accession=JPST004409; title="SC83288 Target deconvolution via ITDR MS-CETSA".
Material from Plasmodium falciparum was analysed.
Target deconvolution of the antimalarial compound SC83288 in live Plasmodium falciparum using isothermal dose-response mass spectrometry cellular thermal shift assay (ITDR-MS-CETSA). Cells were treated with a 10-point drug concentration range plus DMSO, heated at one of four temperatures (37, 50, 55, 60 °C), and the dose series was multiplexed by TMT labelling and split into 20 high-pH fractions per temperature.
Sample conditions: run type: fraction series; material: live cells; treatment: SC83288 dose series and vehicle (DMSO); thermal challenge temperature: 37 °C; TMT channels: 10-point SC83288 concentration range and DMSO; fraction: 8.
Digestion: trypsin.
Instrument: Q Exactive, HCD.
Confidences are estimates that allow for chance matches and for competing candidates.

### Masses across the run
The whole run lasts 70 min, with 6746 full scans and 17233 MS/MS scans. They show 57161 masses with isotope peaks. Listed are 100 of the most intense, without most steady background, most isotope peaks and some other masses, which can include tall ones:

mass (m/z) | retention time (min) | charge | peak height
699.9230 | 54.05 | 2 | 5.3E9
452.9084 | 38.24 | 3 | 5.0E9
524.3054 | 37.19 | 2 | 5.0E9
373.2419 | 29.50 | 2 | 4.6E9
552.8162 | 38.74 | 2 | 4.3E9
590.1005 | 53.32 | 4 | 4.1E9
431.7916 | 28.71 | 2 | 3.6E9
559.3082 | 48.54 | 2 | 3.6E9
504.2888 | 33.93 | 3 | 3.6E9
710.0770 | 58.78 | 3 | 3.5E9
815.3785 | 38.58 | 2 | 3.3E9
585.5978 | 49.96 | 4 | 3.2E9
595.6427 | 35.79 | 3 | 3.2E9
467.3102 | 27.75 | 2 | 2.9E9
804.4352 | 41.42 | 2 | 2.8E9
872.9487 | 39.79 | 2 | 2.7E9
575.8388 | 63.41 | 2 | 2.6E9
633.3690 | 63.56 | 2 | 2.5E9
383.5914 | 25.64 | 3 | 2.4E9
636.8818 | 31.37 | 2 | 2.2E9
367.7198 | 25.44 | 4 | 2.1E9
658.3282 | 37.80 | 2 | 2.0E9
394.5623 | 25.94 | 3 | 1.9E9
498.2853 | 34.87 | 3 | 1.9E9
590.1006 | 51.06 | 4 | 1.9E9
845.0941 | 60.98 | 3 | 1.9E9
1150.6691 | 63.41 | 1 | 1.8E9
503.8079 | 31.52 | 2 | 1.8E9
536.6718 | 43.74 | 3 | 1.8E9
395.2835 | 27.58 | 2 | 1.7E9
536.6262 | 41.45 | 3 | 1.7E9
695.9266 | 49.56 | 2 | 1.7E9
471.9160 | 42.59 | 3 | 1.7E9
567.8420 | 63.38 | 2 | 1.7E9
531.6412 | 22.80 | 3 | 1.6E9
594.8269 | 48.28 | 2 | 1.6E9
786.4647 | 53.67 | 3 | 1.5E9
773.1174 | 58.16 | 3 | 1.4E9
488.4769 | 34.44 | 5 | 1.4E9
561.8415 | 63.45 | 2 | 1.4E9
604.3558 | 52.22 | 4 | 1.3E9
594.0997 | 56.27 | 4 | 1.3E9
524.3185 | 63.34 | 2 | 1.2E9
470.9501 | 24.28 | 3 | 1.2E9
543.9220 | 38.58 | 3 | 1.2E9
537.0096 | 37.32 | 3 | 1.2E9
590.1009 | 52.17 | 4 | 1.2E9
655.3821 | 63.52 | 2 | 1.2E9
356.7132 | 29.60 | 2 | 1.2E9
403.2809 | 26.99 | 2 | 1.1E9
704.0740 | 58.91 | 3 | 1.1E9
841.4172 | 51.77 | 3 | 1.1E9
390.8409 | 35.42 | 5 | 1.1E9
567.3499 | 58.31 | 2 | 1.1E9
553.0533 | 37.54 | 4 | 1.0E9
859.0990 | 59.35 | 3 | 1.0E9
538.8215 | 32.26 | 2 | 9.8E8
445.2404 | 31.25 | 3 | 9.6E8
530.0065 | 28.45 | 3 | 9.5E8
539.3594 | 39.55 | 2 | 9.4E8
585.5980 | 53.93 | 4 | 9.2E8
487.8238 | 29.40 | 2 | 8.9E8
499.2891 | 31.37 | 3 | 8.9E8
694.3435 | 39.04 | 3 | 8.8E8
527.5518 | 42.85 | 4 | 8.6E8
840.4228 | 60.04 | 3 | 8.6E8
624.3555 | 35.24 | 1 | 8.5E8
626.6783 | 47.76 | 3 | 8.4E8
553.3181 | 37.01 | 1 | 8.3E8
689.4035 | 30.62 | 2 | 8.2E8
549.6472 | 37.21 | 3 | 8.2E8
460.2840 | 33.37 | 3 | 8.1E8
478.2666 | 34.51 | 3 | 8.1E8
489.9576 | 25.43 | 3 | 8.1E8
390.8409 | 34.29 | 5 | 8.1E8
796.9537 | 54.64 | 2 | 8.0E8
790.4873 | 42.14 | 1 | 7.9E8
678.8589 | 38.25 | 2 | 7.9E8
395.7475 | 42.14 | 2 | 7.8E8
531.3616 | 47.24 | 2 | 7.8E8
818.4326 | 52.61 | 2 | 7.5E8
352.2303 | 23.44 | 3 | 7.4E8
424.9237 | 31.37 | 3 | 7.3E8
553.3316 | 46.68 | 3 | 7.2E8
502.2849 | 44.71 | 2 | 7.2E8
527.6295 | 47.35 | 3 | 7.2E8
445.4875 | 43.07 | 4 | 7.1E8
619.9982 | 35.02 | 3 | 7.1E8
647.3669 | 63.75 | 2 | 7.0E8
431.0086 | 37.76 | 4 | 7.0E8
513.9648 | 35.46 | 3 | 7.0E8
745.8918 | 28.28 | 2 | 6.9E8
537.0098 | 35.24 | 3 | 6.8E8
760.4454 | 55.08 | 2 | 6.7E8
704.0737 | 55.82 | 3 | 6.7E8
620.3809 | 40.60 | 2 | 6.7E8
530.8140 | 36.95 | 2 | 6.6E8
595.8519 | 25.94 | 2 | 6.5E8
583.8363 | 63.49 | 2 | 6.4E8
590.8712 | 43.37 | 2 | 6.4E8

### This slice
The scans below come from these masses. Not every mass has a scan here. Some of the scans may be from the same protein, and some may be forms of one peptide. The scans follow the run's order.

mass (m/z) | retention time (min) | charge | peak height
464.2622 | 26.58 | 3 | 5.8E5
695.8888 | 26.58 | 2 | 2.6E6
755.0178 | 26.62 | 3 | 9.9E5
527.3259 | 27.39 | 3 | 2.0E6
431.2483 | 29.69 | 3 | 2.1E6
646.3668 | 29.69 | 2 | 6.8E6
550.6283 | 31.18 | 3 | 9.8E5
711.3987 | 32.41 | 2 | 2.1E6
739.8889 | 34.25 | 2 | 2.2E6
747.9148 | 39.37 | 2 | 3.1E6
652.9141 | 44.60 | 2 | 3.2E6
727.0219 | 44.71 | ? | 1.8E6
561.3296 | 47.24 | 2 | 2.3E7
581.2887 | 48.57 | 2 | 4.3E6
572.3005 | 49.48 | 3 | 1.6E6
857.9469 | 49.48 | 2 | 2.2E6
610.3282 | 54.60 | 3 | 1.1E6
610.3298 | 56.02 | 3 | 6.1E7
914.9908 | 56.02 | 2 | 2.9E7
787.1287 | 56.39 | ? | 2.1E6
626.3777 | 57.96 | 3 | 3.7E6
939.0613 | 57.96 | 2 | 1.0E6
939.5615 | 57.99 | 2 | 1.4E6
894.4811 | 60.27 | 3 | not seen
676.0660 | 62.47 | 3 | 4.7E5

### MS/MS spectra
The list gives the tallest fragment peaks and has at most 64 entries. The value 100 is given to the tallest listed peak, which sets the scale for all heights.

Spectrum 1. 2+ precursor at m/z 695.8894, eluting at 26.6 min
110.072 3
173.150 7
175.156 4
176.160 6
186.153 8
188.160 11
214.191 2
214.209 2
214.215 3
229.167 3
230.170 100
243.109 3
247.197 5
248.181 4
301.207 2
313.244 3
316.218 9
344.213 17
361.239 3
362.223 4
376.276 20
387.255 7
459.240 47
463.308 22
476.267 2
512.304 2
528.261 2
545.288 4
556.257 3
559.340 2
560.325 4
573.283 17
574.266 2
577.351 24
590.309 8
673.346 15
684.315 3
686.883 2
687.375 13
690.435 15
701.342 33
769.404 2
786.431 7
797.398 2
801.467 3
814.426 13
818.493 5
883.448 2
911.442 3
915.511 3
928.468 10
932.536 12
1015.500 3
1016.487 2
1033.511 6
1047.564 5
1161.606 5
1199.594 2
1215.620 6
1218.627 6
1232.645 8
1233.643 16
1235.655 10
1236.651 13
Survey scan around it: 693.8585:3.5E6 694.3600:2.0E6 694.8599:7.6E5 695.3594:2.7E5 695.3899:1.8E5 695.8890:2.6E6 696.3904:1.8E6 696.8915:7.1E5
Peaks accounted for:
376.276: y1
463.308: y2
577.351: y3
690.435: y4
818.493: y5
932.536: y6
1047.564: y7
344.213: b1
459.240: b2
573.283: b3
701.342: b4
814.426: b5
928.468: b6
1015.500: b7
559.340: y3-H2O
560.325: y3-NH3
801.467: y5-NH3
915.511: y6-NH3
556.257: b3-NH3
684.315: b4-NH3
797.398: b5-NH3
911.442: b6-NH3
316.218: a1
545.288: a3
673.346: a4
786.431: a5
686.883: precursor-H2O^2
687.375: precursor-NH3^2
243.109: NQ internal
230.170: intact tag
Best match: [+229.1629]-NDNQLNSK[+229.1629] (99%)
From: GYF domain-containing protein (PF3D7_0604500, C6KSP3)

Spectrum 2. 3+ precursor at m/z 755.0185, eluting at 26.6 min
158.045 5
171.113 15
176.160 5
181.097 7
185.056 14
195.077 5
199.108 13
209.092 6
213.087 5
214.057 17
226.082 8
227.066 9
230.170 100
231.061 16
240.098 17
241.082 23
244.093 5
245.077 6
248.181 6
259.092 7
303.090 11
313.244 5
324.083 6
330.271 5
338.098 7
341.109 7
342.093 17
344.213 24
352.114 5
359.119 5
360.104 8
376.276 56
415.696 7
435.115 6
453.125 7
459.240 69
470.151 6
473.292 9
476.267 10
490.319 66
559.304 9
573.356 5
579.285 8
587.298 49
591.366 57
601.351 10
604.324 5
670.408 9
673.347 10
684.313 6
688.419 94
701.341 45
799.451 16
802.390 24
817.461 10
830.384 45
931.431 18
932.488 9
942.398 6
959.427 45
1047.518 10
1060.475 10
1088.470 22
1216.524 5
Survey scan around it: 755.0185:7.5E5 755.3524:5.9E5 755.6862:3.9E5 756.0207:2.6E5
Peaks accounted for:
376.276: y1
490.319: y2
591.366: y3
688.419: y4
817.461: y5
932.488: y6
1047.518: y7
344.213: b1
459.240: b2
587.298: b3
701.341: b4
830.384: b5
959.427: b6
1088.470: b7
1216.524: b8
473.292: y2-NH3
573.356: y3-H2O
670.408: y4-H2O
799.451: y5-H2O
579.285: y8-H2O^2
684.313: b4-NH3
942.398: b6-NH3
559.304: a3
673.347: a4
802.390: a5
931.431: a6
1060.475: a7
171.113: PT-CO internal
181.097: PT-H2O internal
199.108: PT internal
227.066: DE-H2O internal
231.061: N[+0.9840]D internal
241.082: EE-H2O internal
244.093: DQ internal
245.077: DE internal
259.092: EE internal
342.093: N[+0.9840]DE-H2O internal
359.119: QN[+0.9840]D internal
360.104: N[+0.9840]DE internal
230.170: intact tag
Best match: [+229.1629]-NDQNEEEQN[+0.9840]DEPTNK[+229.1629] (90%)
From: Uncharacterized protein (PF3D7_0530000, Q8I3G7)

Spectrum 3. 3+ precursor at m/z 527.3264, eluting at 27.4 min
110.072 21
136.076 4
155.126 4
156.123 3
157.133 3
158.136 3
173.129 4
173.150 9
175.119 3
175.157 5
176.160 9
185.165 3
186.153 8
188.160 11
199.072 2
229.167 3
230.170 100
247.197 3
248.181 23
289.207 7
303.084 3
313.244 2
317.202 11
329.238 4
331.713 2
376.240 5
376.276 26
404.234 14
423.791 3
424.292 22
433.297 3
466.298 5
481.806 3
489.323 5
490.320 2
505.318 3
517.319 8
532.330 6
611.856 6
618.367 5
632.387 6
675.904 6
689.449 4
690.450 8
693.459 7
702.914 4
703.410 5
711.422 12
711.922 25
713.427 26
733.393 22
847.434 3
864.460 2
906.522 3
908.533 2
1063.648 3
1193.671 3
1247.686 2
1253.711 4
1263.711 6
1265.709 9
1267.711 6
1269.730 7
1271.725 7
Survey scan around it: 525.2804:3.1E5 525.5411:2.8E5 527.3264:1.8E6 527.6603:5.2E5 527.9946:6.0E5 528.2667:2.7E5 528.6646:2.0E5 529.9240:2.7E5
Peaks accounted for:
376.276: y1
424.292: y3^2
481.806: y4^2
1063.648: y5
532.330: y5^2
632.387: y7^2
317.202: b1
404.234: b2
517.319: b3
618.367: b4
733.393: b5
847.434: b6
289.207: a1
376.240: a2
489.323: a3
230.170: intact tag
Best match: [+229.1629]-SSITDNK[+229.1629]K[+229.1629] (99%)
From: GYF domain-containing protein (PF3D7_0604500, C6KSP3)

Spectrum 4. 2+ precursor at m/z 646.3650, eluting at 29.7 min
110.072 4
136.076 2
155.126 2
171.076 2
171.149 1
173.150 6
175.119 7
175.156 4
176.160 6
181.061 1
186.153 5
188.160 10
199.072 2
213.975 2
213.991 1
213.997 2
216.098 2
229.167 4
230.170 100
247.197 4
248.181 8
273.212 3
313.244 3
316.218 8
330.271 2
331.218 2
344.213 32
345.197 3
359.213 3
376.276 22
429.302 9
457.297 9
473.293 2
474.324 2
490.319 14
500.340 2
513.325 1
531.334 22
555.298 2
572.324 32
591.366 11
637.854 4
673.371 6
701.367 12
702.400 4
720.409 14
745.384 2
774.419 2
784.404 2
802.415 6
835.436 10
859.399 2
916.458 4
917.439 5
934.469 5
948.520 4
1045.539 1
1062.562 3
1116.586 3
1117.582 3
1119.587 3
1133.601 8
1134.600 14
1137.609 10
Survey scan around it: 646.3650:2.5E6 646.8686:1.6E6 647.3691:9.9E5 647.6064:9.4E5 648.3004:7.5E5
Peaks accounted for:
376.276: y1
490.319: y2
591.366: y3
720.409: y4
835.436: y5
948.520: y6
344.213: b1
457.297: b2
572.324: b3
701.367: b4
802.415: b5
916.458: b6
473.293: y2-NH3
702.400: y4-H2O
555.298: b3-NH3
784.404: b5-H2O
316.218: a1
429.302: a2
673.371: a4
774.419: a5
637.854: precursor-NH3^2
216.098: TN internal
230.170: intact tag
Best match: [+229.1629]-NLDETNK[+229.1629] (95%)
From: Geranylgeranyl transferase type-2 subunit alpha (PF3D7_1442500, Q8IL46)

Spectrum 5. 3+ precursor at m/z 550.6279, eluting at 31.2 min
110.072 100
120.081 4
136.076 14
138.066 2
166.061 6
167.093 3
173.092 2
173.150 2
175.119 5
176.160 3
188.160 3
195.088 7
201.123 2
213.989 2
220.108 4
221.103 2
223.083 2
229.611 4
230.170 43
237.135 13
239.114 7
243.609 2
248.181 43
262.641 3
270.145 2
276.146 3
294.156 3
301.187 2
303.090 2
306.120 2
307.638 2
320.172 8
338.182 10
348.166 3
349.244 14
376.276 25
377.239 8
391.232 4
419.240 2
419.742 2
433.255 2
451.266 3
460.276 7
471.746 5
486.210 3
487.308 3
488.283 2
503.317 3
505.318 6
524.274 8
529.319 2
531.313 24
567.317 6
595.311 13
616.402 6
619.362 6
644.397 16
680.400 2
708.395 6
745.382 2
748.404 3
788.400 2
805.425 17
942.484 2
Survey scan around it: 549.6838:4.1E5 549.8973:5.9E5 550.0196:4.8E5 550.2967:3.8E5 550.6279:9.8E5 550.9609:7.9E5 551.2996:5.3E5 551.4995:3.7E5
Peaks accounted for:
376.276: y1
505.318: y2
619.362: y3
748.404: y4
805.425: y5
942.484: y6
471.746: y6^2
377.239: b1
524.274: b2
595.311: b3
708.395: b4
487.308: y2-H2O
788.400: y5-NH3
460.276: b2-CH4SO
531.313: b3-CH4SO
644.397: b4-CH4SO
349.244: a1
567.317: a3
680.400: a4
167.093: HG-CO internal
195.088: HG internal
110.072: imm H
120.081: imm F
230.170: intact tag
Best match: [+229.1629]-FM[+15.9949]AIHGENEK[+229.1629] (98%)
From: tRNA nucleotidyltransferase, putative (PF3D7_1120500, Q8IIG2)

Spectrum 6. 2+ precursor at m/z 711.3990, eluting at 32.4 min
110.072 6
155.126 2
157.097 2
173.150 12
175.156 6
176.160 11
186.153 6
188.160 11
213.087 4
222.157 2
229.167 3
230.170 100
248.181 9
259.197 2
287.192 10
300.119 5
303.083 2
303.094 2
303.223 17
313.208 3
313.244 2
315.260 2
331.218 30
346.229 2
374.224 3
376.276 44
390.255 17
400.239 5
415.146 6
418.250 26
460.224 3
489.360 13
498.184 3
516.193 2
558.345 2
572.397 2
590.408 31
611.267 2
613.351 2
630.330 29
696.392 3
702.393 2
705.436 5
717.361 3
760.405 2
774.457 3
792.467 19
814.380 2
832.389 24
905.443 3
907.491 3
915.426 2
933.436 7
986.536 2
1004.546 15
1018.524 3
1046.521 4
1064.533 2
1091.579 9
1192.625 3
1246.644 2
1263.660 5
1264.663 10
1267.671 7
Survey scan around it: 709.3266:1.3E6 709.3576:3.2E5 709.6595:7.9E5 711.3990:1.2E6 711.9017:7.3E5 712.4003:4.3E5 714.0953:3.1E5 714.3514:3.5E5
Peaks accounted for:
376.276: y1
489.360: y2
590.408: y3
705.436: y4
792.467: y5
907.491: y6
1004.546: y7
1091.579: y8
331.218: b1
418.250: b2
630.330: b4
717.361: b5
832.389: b6
933.436: b7
1046.521: b8
572.397: y3-H2O
774.457: y5-H2O
986.536: y7-H2O
400.239: b2-H2O
814.380: b6-H2O
915.426: b7-H2O
303.223: a1
390.255: a2
905.443: a7
1018.524: a8
702.393: precursor-H2O^2
213.087: PD internal
300.119: SPD internal
415.146: PDSD internal
516.193: PDSDT internal
230.170: intact tag
Best match: [+229.1629]-TSPDSDTLK[+229.1629] (99%)
From: Proliferating cell nuclear antigen 1 (PCNA1, P61074)

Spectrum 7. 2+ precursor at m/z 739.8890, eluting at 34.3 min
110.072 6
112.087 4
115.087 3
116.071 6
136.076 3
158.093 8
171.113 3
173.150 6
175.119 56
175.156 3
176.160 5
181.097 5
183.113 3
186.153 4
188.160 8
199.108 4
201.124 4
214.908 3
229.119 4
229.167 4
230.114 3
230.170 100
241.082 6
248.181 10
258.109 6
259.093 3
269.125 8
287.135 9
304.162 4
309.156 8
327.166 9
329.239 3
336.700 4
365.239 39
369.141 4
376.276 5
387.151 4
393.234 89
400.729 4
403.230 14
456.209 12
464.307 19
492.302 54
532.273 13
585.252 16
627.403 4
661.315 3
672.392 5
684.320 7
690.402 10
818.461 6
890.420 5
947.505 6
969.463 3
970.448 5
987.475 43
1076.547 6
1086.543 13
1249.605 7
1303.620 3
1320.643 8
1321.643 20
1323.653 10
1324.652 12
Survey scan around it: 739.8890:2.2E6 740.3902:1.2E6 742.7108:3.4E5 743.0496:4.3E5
Peaks accounted for:
175.119: y1
304.162: y2
403.230: y3
532.273: y4
661.315: y5
890.420: y7
987.475: y8
1086.543: y9
393.234: b1
492.302: b2
690.402: b4
818.461: b5
947.505: b6
1076.547: b7
158.093: y1-NH3
287.135: y2-NH3
969.463: y8-H2O
970.448: y8-NH3
672.392: b4-H2O
365.239: a1
464.307: a2
171.113: PT-CO internal
181.097: PT-H2O internal
199.108: PT internal
201.124: EV-CO internal
229.119: EV internal
230.114: TQ internal
241.082: EE-H2O internal
258.109: QE internal
259.093: EE internal
309.156: PTQ-H2O internal
327.166: PTQ internal
369.141: QEE-H2O internal
387.151: QEE internal
456.209: PTQE internal
585.252: PTQEE internal
684.320: PTQEEV internal
112.087: imm R-NH3
136.076: imm Y
230.170: intact tag
Best match: [+229.1629]-YVPTQEEVER (99%)
From: Uncharacterized protein (PF3D7_0530000, Q8I3G7)

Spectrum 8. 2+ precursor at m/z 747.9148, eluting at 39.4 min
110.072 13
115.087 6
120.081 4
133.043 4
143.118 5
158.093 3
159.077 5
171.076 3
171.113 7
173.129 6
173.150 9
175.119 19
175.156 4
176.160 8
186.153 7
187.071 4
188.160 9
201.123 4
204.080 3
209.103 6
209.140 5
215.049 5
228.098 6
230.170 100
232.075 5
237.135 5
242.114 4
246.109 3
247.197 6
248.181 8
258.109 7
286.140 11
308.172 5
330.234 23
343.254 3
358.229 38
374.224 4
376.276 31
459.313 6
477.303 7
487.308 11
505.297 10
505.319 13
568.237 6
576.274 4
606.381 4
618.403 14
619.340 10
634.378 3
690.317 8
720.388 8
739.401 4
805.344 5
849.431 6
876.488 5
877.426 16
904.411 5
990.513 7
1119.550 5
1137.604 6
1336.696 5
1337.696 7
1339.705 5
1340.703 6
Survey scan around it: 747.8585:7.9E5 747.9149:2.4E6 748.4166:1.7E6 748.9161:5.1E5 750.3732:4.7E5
Peaks accounted for:
376.276: y1
505.319: y2
618.403: y3
374.224: y4^2
876.488: y5
1137.604: y7
358.229: b1
505.297: b2
619.340: b3
877.426: b5
990.513: b6
1119.550: b7
487.308: y2-H2O
330.234: a1
477.303: a2
849.431: a5
739.401: precursor-NH3^2
120.081: imm F
230.170: intact tag
Best match: [+229.1629]-QFNEELEK[+229.1629] (95%)
From: Coatomer subunit beta' (Sec27, Q6WWJ3)

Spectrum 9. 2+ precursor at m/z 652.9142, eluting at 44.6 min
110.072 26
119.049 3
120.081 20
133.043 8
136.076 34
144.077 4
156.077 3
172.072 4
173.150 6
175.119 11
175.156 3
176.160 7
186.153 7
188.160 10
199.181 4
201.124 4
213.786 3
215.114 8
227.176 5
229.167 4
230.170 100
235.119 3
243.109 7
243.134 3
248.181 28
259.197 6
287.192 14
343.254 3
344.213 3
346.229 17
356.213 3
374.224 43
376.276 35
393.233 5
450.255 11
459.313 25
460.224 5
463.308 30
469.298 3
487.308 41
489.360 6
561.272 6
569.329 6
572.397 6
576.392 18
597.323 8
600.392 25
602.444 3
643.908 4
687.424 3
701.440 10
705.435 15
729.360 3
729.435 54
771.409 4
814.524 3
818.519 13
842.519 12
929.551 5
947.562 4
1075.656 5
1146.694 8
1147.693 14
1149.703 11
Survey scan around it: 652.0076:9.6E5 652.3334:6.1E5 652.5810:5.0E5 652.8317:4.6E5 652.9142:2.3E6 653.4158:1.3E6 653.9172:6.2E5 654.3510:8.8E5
Peaks accounted for:
376.276: y1
463.308: y2
576.392: y3
705.435: y4
818.519: y5
287.192: b1
374.224: b2
487.308: b3
600.392: b4
729.435: b5
842.519: b6
929.551: b7
687.424: y4-H2O
344.213: y4-H2O^2
356.213: b2-H2O
469.298: b3-H2O
259.197: a1
346.229: a2
459.313: a3
572.397: a4
701.440: a5
814.524: a6
643.908: precursor-H2O^2
199.181: II-CO internal
201.124: SI internal
227.176: II internal
243.134: IE internal
230.170: intact tag
Best match: [+229.1629]-GSIIEISK[+229.1629] (99%)
From: GYF domain-containing protein (PF3D7_0604500, C6KSP3)

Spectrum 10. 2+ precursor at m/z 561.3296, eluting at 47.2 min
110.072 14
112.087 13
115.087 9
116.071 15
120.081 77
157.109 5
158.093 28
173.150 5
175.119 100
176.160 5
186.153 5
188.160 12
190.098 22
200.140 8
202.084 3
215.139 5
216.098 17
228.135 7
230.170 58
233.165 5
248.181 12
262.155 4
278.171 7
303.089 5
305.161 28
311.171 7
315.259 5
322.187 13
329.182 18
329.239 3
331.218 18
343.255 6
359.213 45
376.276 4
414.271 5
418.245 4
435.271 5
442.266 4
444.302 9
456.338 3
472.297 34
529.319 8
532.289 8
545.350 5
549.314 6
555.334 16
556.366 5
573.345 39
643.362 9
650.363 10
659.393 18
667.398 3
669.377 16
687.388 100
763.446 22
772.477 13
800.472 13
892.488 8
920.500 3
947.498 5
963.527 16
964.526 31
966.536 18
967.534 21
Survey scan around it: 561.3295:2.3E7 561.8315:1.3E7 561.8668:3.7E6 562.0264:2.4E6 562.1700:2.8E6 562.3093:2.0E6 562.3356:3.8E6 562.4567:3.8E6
Peaks accounted for:
175.119: y1
322.187: y2
435.271: y3
549.314: y4
650.363: y5
763.446: y6
359.213: b1
472.297: b2
573.345: b3
687.388: b4
800.472: b5
157.109: y1-H2O
158.093: y1-NH3
305.161: y2-NH3
418.245: y3-NH3
532.289: y4-NH3
555.334: b3-H2O
669.377: b4-H2O
331.218: a1
444.302: a2
545.350: a3
659.393: a4
772.477: a5
200.140: NI-CO internal
215.139: LT internal
216.098: TN internal
228.135: NI internal
311.171: LTN-H2O internal
329.182: LTN internal
442.266: LTNI internal
112.087: imm R-NH3
120.081: imm F
230.170: intact tag
Best match: [+229.1629]-ELTNIFR (50%); alternatively [+229.1629]-EITNLFR (50%)
The I/L forms fit the peaks equally well.
From: Proliferating cell nuclear antigen 1 (PCNA1, P61074)

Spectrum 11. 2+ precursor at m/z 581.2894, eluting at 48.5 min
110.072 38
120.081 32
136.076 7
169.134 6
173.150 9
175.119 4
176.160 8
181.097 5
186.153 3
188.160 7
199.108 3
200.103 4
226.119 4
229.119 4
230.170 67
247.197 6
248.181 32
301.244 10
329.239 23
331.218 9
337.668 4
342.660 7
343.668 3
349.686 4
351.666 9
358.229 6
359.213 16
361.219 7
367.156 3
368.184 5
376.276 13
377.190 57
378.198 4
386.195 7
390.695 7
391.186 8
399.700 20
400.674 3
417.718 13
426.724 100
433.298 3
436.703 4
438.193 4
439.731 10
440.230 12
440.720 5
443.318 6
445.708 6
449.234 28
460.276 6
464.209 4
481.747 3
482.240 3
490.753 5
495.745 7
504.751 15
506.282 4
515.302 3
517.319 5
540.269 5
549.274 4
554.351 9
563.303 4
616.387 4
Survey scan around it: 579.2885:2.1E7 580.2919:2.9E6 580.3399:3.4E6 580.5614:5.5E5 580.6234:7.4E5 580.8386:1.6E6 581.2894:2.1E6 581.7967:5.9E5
Peaks accounted for: -
Best match: none found

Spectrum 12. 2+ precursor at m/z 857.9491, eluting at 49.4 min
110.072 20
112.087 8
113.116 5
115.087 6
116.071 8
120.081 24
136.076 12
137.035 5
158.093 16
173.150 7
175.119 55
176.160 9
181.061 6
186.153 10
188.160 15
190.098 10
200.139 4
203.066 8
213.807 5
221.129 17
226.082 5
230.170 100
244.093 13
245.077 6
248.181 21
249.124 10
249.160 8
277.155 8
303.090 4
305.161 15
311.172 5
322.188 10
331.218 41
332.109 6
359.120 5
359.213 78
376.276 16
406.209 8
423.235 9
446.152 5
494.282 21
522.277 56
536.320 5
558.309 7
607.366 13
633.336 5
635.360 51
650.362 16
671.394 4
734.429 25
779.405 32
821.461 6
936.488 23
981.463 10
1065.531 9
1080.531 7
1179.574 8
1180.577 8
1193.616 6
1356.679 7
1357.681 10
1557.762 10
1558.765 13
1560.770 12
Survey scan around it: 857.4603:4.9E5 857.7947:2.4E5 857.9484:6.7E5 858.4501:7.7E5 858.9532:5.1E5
Peaks accounted for:
175.119: y1
322.188: y2
423.235: y3
536.320: y4
650.362: y5
779.405: y6
981.463: y8
1080.531: y9
1193.616: y10
1356.679: y11
359.213: b1
522.277: b2
635.360: b3
734.429: b4
821.461: b5
936.488: b6
1065.531: b7
1179.574: b8
158.093: y1-NH3
305.161: y2-NH3
406.209: y3-NH3
633.336: y5-NH3
331.218: a1
494.282: a2
607.366: a3
203.066: SD internal
221.129: TF-CO internal
226.082: EN-H2O internal
244.093: EN internal
245.077: DE internal
249.124: TF internal
249.160: YL-CO internal
277.155: YL internal
332.109: SDE internal
359.120: DEN internal
446.152: SDEN internal
112.087: imm R-NH3
120.081: imm F
136.076: imm Y
230.170: intact tag
1180.577: b8+i
1357.681: y11+i
Best match: [+229.1629]-EYLVSDENITFR (99%)
From: GYF domain-containing protein (PF3D7_0604500, C6KSP3)

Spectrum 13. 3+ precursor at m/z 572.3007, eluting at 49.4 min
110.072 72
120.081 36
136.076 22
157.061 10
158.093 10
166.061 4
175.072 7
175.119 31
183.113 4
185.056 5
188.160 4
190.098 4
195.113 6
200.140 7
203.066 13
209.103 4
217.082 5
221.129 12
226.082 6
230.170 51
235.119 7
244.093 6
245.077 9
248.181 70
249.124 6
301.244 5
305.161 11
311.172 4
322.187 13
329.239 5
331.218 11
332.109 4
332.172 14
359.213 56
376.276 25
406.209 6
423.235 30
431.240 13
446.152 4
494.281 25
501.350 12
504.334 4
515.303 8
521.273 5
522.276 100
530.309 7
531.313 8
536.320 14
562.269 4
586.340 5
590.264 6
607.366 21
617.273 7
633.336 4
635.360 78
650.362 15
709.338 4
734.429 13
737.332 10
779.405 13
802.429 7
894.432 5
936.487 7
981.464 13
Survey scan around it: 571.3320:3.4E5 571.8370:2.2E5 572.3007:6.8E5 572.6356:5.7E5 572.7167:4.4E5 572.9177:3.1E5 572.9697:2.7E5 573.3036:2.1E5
The same neutral mass as scan 12, in a different charge state and at about the same time. Shared peaks include that scan's b6, y1, y2, y3, y4, y5, y6 and y8.
Peaks accounted for:
175.119: y1
322.187: y2
423.235: y3
536.320: y4
650.362: y5
779.405: y6
894.432: y7
981.464: y8
359.213: b1
522.276: b2
635.360: b3
734.429: b4
936.487: b6
158.093: y1-NH3
305.161: y2-NH3
406.209: y3-NH3
633.336: y5-NH3
331.218: a1
494.281: a2
607.366: a3
175.072: SD-CO internal
185.056: SD-H2O internal
203.066: SD internal
217.082: DE-CO internal
221.129: TF-CO internal
226.082: EN-H2O internal
244.093: EN internal
245.077: DE internal
249.124: TF internal
332.109: SDE internal
446.152: SDEN internal
120.081: imm F
136.076: imm Y
230.170: intact tag
Best match: [+229.1629]-EYLVSDENITFR (99%)
From: GYF domain-containing protein (PF3D7_0604500, C6KSP3)

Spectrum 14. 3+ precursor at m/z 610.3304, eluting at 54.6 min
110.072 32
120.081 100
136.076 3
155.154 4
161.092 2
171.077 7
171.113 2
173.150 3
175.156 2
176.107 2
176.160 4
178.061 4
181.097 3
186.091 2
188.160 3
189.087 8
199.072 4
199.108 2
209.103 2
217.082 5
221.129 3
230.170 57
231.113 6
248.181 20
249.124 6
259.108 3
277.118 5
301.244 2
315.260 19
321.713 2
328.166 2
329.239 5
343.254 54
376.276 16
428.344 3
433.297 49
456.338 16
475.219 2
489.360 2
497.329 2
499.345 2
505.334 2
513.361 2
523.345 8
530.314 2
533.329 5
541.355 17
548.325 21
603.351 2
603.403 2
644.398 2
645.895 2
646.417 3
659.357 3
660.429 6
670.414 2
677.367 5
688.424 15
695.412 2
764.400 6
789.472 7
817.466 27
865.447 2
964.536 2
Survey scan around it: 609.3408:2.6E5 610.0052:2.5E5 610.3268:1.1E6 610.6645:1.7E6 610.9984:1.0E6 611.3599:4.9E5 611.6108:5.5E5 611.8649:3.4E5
Peaks accounted for:
376.276: y1
433.297: y2
548.325: y3
677.367: y4
764.400: y5
865.447: y6
343.254: b1
541.355: b3
688.424: b4
817.466: b5
964.536: b6
530.314: y3-H2O
659.357: y4-H2O
523.345: b3-H2O
670.414: b4-H2O
315.260: a1
513.361: a3
660.429: a4
789.472: a5
161.092: TS-CO internal
171.077: TS-H2O internal
171.113: PT-CO internal
181.097: PT-H2O internal
189.087: TS internal
199.072: SE-H2O internal
199.108: PT internal
217.082: SE internal
221.129: TF-CO internal
231.113: TF-H2O internal
249.124: TF internal
259.108: FE-H2O internal
277.118: FE internal
475.219: PTFE internal
120.081: imm F
230.170: intact tag
Best match: [+229.1629]-LPTFEFTSEN[+0.9840]GK[+229.1629] (99%)
From: Plasmepsin II (PMII, Q8I6V3)

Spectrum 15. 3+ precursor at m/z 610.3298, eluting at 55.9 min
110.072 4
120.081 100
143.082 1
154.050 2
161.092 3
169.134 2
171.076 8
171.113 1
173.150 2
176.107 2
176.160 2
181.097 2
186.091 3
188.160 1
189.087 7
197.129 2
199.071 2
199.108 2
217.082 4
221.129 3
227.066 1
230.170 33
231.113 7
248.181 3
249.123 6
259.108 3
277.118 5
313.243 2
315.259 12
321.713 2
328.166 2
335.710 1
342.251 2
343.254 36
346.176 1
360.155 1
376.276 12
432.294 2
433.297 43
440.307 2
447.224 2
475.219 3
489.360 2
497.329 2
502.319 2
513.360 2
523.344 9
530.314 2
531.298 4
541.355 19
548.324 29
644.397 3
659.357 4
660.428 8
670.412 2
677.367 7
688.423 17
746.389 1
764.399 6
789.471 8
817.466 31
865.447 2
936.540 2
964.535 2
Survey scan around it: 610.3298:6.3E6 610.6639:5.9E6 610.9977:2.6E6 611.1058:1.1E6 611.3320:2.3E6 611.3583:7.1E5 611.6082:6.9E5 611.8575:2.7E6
Same precursor as scan 14. Recurring here: scan 14's b5, b6, y1, y2, y3, y4, y5 and y6.
Peaks accounted for:
376.276: y1
433.297: y2
548.324: y3
677.367: y4
764.399: y5
865.447: y6
343.254: b1
440.307: b2
541.355: b3
688.423: b4
817.466: b5
964.535: b6
530.314: y3-H2O
531.298: y3-NH3
659.357: y4-H2O
746.389: y5-H2O
523.344: b3-H2O
670.412: b4-H2O
315.259: a1
513.360: a3
660.428: a4
789.471: a5
936.540: a6
161.092: TS-CO internal
171.076: TS-H2O internal
171.113: PT-CO internal
181.097: PT-H2O internal
189.087: TS internal
199.071: SE-H2O internal
199.108: PT internal
217.082: SE internal
221.129: TF-CO internal
231.113: TF-H2O internal
249.123: TF internal
259.108: FE-H2O internal
277.118: FE internal
328.166: PTF-H2O internal
346.176: PTF internal
475.219: PTFE internal
120.081: imm F
230.170: intact tag
Best match: [+229.1629]-LPTFEFTSEN[+0.9840]GK[+229.1629] (99%)
From: Plasmepsin II (PMII, Q8I6V3)

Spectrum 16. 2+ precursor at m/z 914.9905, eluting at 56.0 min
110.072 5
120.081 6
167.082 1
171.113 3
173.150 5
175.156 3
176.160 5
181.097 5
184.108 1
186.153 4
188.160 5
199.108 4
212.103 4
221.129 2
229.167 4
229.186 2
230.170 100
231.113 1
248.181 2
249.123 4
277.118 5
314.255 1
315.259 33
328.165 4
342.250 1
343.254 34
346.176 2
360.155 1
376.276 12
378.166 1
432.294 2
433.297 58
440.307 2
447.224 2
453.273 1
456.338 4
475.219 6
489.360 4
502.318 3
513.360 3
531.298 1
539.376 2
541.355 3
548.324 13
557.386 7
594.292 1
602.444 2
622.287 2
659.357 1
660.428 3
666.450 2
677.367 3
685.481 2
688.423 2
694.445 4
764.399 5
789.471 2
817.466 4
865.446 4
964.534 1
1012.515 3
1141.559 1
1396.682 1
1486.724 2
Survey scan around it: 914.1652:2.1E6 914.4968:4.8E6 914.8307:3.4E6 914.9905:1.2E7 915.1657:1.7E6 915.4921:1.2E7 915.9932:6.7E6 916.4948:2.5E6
The same neutral mass as scan 15, at another charge and at about the same time. The peaks in common include scan 15's b5, b6, y1, y2, y3, y4, y5 and y6.
Peaks accounted for:
376.276: y1
433.297: y2
548.324: y3
677.367: y4
764.399: y5
865.446: y6
1012.515: y7
1141.559: y8
1486.724: y11
343.254: b1
440.307: b2
541.355: b3
688.423: b4
817.466: b5
964.534: b6
1396.682: b10
531.298: y3-NH3
659.357: y4-H2O
315.259: a1
513.360: a3
660.428: a4
789.471: a5
171.113: PT-CO internal
181.097: PT-H2O internal
199.108: PT internal
221.129: TF-CO internal
231.113: TF-H2O internal
249.123: TF internal
277.118: FE internal
328.165: PTF-H2O internal
346.176: PTF internal
360.155: TFE-H2O internal
378.166: TFE internal
475.219: PTFE internal
622.287: PTFEF internal
120.081: imm F
230.170: intact tag
Best match: [+229.1629]-LPTFEFTSEN[+0.9840]GK[+229.1629] (99%)
From: Plasmepsin II (PMII, Q8I6V3)

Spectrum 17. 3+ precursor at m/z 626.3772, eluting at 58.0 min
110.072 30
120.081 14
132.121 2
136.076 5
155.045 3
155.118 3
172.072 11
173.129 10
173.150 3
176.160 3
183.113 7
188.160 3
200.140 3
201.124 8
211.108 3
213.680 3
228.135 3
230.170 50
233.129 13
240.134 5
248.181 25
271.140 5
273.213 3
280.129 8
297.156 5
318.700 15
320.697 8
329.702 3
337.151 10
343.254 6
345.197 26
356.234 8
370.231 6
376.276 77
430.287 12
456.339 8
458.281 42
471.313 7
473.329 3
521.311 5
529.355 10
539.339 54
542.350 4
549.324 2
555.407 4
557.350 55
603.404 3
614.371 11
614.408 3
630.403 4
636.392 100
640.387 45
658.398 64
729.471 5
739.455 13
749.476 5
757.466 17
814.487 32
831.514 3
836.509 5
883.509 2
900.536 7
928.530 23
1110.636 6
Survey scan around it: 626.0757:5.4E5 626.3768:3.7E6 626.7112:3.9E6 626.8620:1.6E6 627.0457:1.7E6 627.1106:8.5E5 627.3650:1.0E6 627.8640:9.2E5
Peaks accounted for:
376.276: y1
539.339: y2
636.392: y3
318.700: y3^2
749.476: y4
836.509: y5
345.197: b1
458.281: b2
557.350: b3
658.398: b4
757.466: b5
814.487: b6
928.530: b7
640.387: b4-H2O
739.455: b5-H2O
1110.636: b9-H2O
430.287: a2
529.355: a3
630.403: a4
729.471: a5
900.536: a7
172.072: GN internal
173.129: VT-CO internal
183.113: VT-H2O internal
200.140: NL-CO internal
201.124: VT internal
228.135: NL internal
271.140: VGN internal
136.076: imm Y
230.170: intact tag
Best match: [+229.1629]-DLVTVGNLSLPYK[+229.1629] (99%)
From: Plasmepsin II (PMII, Q8I6V3)

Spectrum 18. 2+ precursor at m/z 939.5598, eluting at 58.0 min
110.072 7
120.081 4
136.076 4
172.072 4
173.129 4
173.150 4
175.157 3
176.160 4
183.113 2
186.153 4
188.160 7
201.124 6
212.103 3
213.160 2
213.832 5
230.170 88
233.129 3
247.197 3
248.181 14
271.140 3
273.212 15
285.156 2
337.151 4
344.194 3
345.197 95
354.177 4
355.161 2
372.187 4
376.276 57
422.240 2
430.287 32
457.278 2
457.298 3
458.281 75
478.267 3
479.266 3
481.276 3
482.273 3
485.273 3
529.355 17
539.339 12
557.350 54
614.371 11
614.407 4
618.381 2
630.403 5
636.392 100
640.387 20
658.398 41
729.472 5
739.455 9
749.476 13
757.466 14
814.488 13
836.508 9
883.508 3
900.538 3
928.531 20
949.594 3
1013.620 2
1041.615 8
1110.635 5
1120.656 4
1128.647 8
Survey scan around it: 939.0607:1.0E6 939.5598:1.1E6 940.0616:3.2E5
Peaks accounted for:
376.276: y1
539.339: y2
636.392: y3
749.476: y4
836.508: y5
949.594: y6
1120.656: y8
345.197: b1
458.281: b2
557.350: b3
658.398: b4
757.466: b5
814.488: b6
928.531: b7
1041.615: b8
1128.647: b9
618.381: y3-H2O
640.387: b4-H2O
739.455: b5-H2O
1110.635: b9-H2O
430.287: a2
529.355: a3
630.403: a4
729.472: a5
900.538: a7
1013.620: a8
172.072: GN internal
173.129: VT-CO internal
183.113: VT-H2O internal
201.124: VT internal
213.160: LV internal
271.140: VGN internal
285.156: GNL internal
372.187: TVGN internal
136.076: imm Y
230.170: intact tag
Best match: [+229.1629]-DLVTVGNLSLPYK[+229.1629] with an M+1 precursor (99%)
From: Plasmepsin II (PMII, Q8I6V3)

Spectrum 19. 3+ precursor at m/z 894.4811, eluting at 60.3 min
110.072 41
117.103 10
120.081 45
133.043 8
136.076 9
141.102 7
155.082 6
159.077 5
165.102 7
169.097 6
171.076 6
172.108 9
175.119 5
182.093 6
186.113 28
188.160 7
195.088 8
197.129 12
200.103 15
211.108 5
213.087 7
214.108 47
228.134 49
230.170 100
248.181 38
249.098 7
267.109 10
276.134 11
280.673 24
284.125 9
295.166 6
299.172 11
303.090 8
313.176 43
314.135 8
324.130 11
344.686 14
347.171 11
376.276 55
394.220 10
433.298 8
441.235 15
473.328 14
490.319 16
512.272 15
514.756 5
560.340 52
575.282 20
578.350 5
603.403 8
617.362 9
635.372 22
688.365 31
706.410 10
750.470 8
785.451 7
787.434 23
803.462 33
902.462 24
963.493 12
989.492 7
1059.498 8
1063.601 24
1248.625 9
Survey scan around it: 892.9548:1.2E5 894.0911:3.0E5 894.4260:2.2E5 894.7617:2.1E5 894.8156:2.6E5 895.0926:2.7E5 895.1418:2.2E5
Peaks accounted for:
376.276: y1
490.319: y2
603.403: y3
750.470: y4
1063.601: y7
575.282: b3
688.365: b4
787.434: b5
902.462: b6
989.492: b7
314.135: PTD internal
120.081: imm F
133.043: imm C(cam)
230.170: intact tag
Best match: [+229.1629]-ANC[+57.0215]IVDSGTSAITVPTDFLNK[+229.1629] (99%)
From: Plasmepsin II (PMII, Q8I6V3)

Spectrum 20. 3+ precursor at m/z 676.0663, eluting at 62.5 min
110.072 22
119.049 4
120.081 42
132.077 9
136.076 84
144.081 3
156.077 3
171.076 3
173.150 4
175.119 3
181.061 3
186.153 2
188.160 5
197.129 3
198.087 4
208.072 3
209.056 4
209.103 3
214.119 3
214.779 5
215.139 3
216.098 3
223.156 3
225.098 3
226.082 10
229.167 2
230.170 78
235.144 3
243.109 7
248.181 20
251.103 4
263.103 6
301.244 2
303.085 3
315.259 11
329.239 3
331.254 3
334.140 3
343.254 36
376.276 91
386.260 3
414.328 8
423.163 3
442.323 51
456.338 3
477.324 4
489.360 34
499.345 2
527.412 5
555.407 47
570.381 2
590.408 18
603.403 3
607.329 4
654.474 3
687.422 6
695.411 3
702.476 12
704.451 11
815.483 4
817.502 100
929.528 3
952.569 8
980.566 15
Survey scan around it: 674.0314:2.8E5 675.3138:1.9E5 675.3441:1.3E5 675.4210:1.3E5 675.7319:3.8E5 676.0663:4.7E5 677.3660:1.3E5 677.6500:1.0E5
Peaks accounted for:
376.276: y1
489.360: y2
590.408: y3
704.451: y4
343.254: b1
442.323: b2
555.407: b3
702.476: b4
817.502: b5
980.566: b6
687.422: y4-NH3
815.483: y5-NH3
929.528: y6-NH3
315.259: a1
414.328: a2
527.412: a3
952.569: a6
197.129: TI-H2O internal
198.087: NT-H2O internal
214.119: VN internal
215.139: TI internal
216.098: NT internal
243.109: NQ internal
263.103: FD internal
120.081: imm F
136.076: imm Y
230.170: intact tag
Best match: [+229.1629]-LVIFDYVNQNTIK[+229.1629] with an M+1 precursor (99%)
From: Coatomer subunit beta' (Sec27, Q6WWJ3)

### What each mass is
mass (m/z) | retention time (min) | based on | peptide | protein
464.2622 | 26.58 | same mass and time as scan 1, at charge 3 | [+229.1629]-NDNQLNSK[+229.1629] | GYF domain-containing protein (C6KSP3)
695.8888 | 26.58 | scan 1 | [+229.1629]-NDNQLNSK[+229.1629] | GYF domain-containing protein (C6KSP3)
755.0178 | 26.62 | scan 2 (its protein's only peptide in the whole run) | [+229.1629]-NDQNEEEQN[+0.9840]DEPTNK[+229.1629] | Uncharacterized protein (Q8I3G7) (rests on one peptide)
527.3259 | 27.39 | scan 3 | [+229.1629]-SSITDNK[+229.1629]K[+229.1629] | GYF domain-containing protein (C6KSP3)
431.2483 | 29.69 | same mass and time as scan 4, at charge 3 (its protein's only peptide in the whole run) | [+229.1629]-NLDETNK[+229.1629] | Geranylgeranyl transferase type-2 subunit alpha (Q8IL46) (rests on one peptide)
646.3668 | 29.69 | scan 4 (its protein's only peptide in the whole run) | [+229.1629]-NLDETNK[+229.1629] | Geranylgeranyl transferase type-2 subunit alpha (Q8IL46) (rests on one peptide)
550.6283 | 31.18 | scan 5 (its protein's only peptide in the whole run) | [+229.1629]-FM[+15.9949]AIHGENEK[+229.1629] | tRNA nucleotidyltransferase, putative (Q8IIG2) (rests on one peptide)
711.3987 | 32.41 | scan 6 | [+229.1629]-TSPDSDTLK[+229.1629] | PCNA1
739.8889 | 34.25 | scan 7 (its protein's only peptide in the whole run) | [+229.1629]-YVPTQEEVER | Uncharacterized protein (Q8I3G7) (rests on one peptide)
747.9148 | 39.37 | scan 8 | [+229.1629]-QFNEELEK[+229.1629] | Sec27
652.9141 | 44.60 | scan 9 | [+229.1629]-GSIIEISK[+229.1629] | GYF domain-containing protein (C6KSP3)
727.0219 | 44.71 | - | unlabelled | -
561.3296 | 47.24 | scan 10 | [+229.1629]-ELTNIFR (I or L uncertain) | PCNA1
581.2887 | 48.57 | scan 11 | unlabelled | -
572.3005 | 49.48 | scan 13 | [+229.1629]-EYLVSDENITFR | GYF domain-containing protein (C6KSP3)
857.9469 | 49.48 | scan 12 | [+229.1629]-EYLVSDENITFR | GYF domain-containing protein (C6KSP3)
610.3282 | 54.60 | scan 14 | [+229.1629]-LPTFEFTSEN[+0.9840]GK[+229.1629] | PMII
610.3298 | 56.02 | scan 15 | [+229.1629]-LPTFEFTSEN[+0.9840]GK[+229.1629] | PMII
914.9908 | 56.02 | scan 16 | [+229.1629]-LPTFEFTSEN[+0.9840]GK[+229.1629] | PMII
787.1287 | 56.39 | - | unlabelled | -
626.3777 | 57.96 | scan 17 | [+229.1629]-DLVTVGNLSLPYK[+229.1629] | PMII
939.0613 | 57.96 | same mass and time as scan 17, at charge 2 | [+229.1629]-DLVTVGNLSLPYK[+229.1629] | PMII
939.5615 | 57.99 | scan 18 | [+229.1629]-DLVTVGNLSLPYK[+229.1629] with an M+1 precursor | PMII
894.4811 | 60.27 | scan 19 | [+229.1629]-ANC[+57.0215]IVDSGTSAITVPTDFLNK[+229.1629] | PMII
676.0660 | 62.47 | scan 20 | [+229.1629]-LVIFDYVNQNTIK[+229.1629] with an M+1 precursor | Sec27

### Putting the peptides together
- Scans 1, 3, 9, 12 and 13: 4 peptides of GYF domain-containing protein (PF3D7_0604500, C6KSP3). These scans cover residues 860-867, 1085-1092, 1370-1381 and 2581-2588 of its 2874 residues.
- Scans 2 and 7: 2 peptides of Uncharacterized protein (PF3D7_0530000, Q8I3G7). These scans cover residues 19-28 and 72-86 of its 97 residues.
- Scans 6 and 10: 2 peptides of Proliferating cell nuclear antigen 1 (PCNA1, P61074). These scans cover residues 145-151 and 246-254 of its 274 residues.
- Scans 8 and 20: 2 peptides of Coatomer subunit beta' (Sec27, Q6WWJ3). These scans cover residues 39-51 and 896-903 of its 1010 residues.
- Scans 14, 15, 16, 17, 18 and 19: 3 peptides of Plasmepsin II (PMII, Q8I6V3). These scans cover residues 213-225, 333-353 and 378-389 of its 453 residues.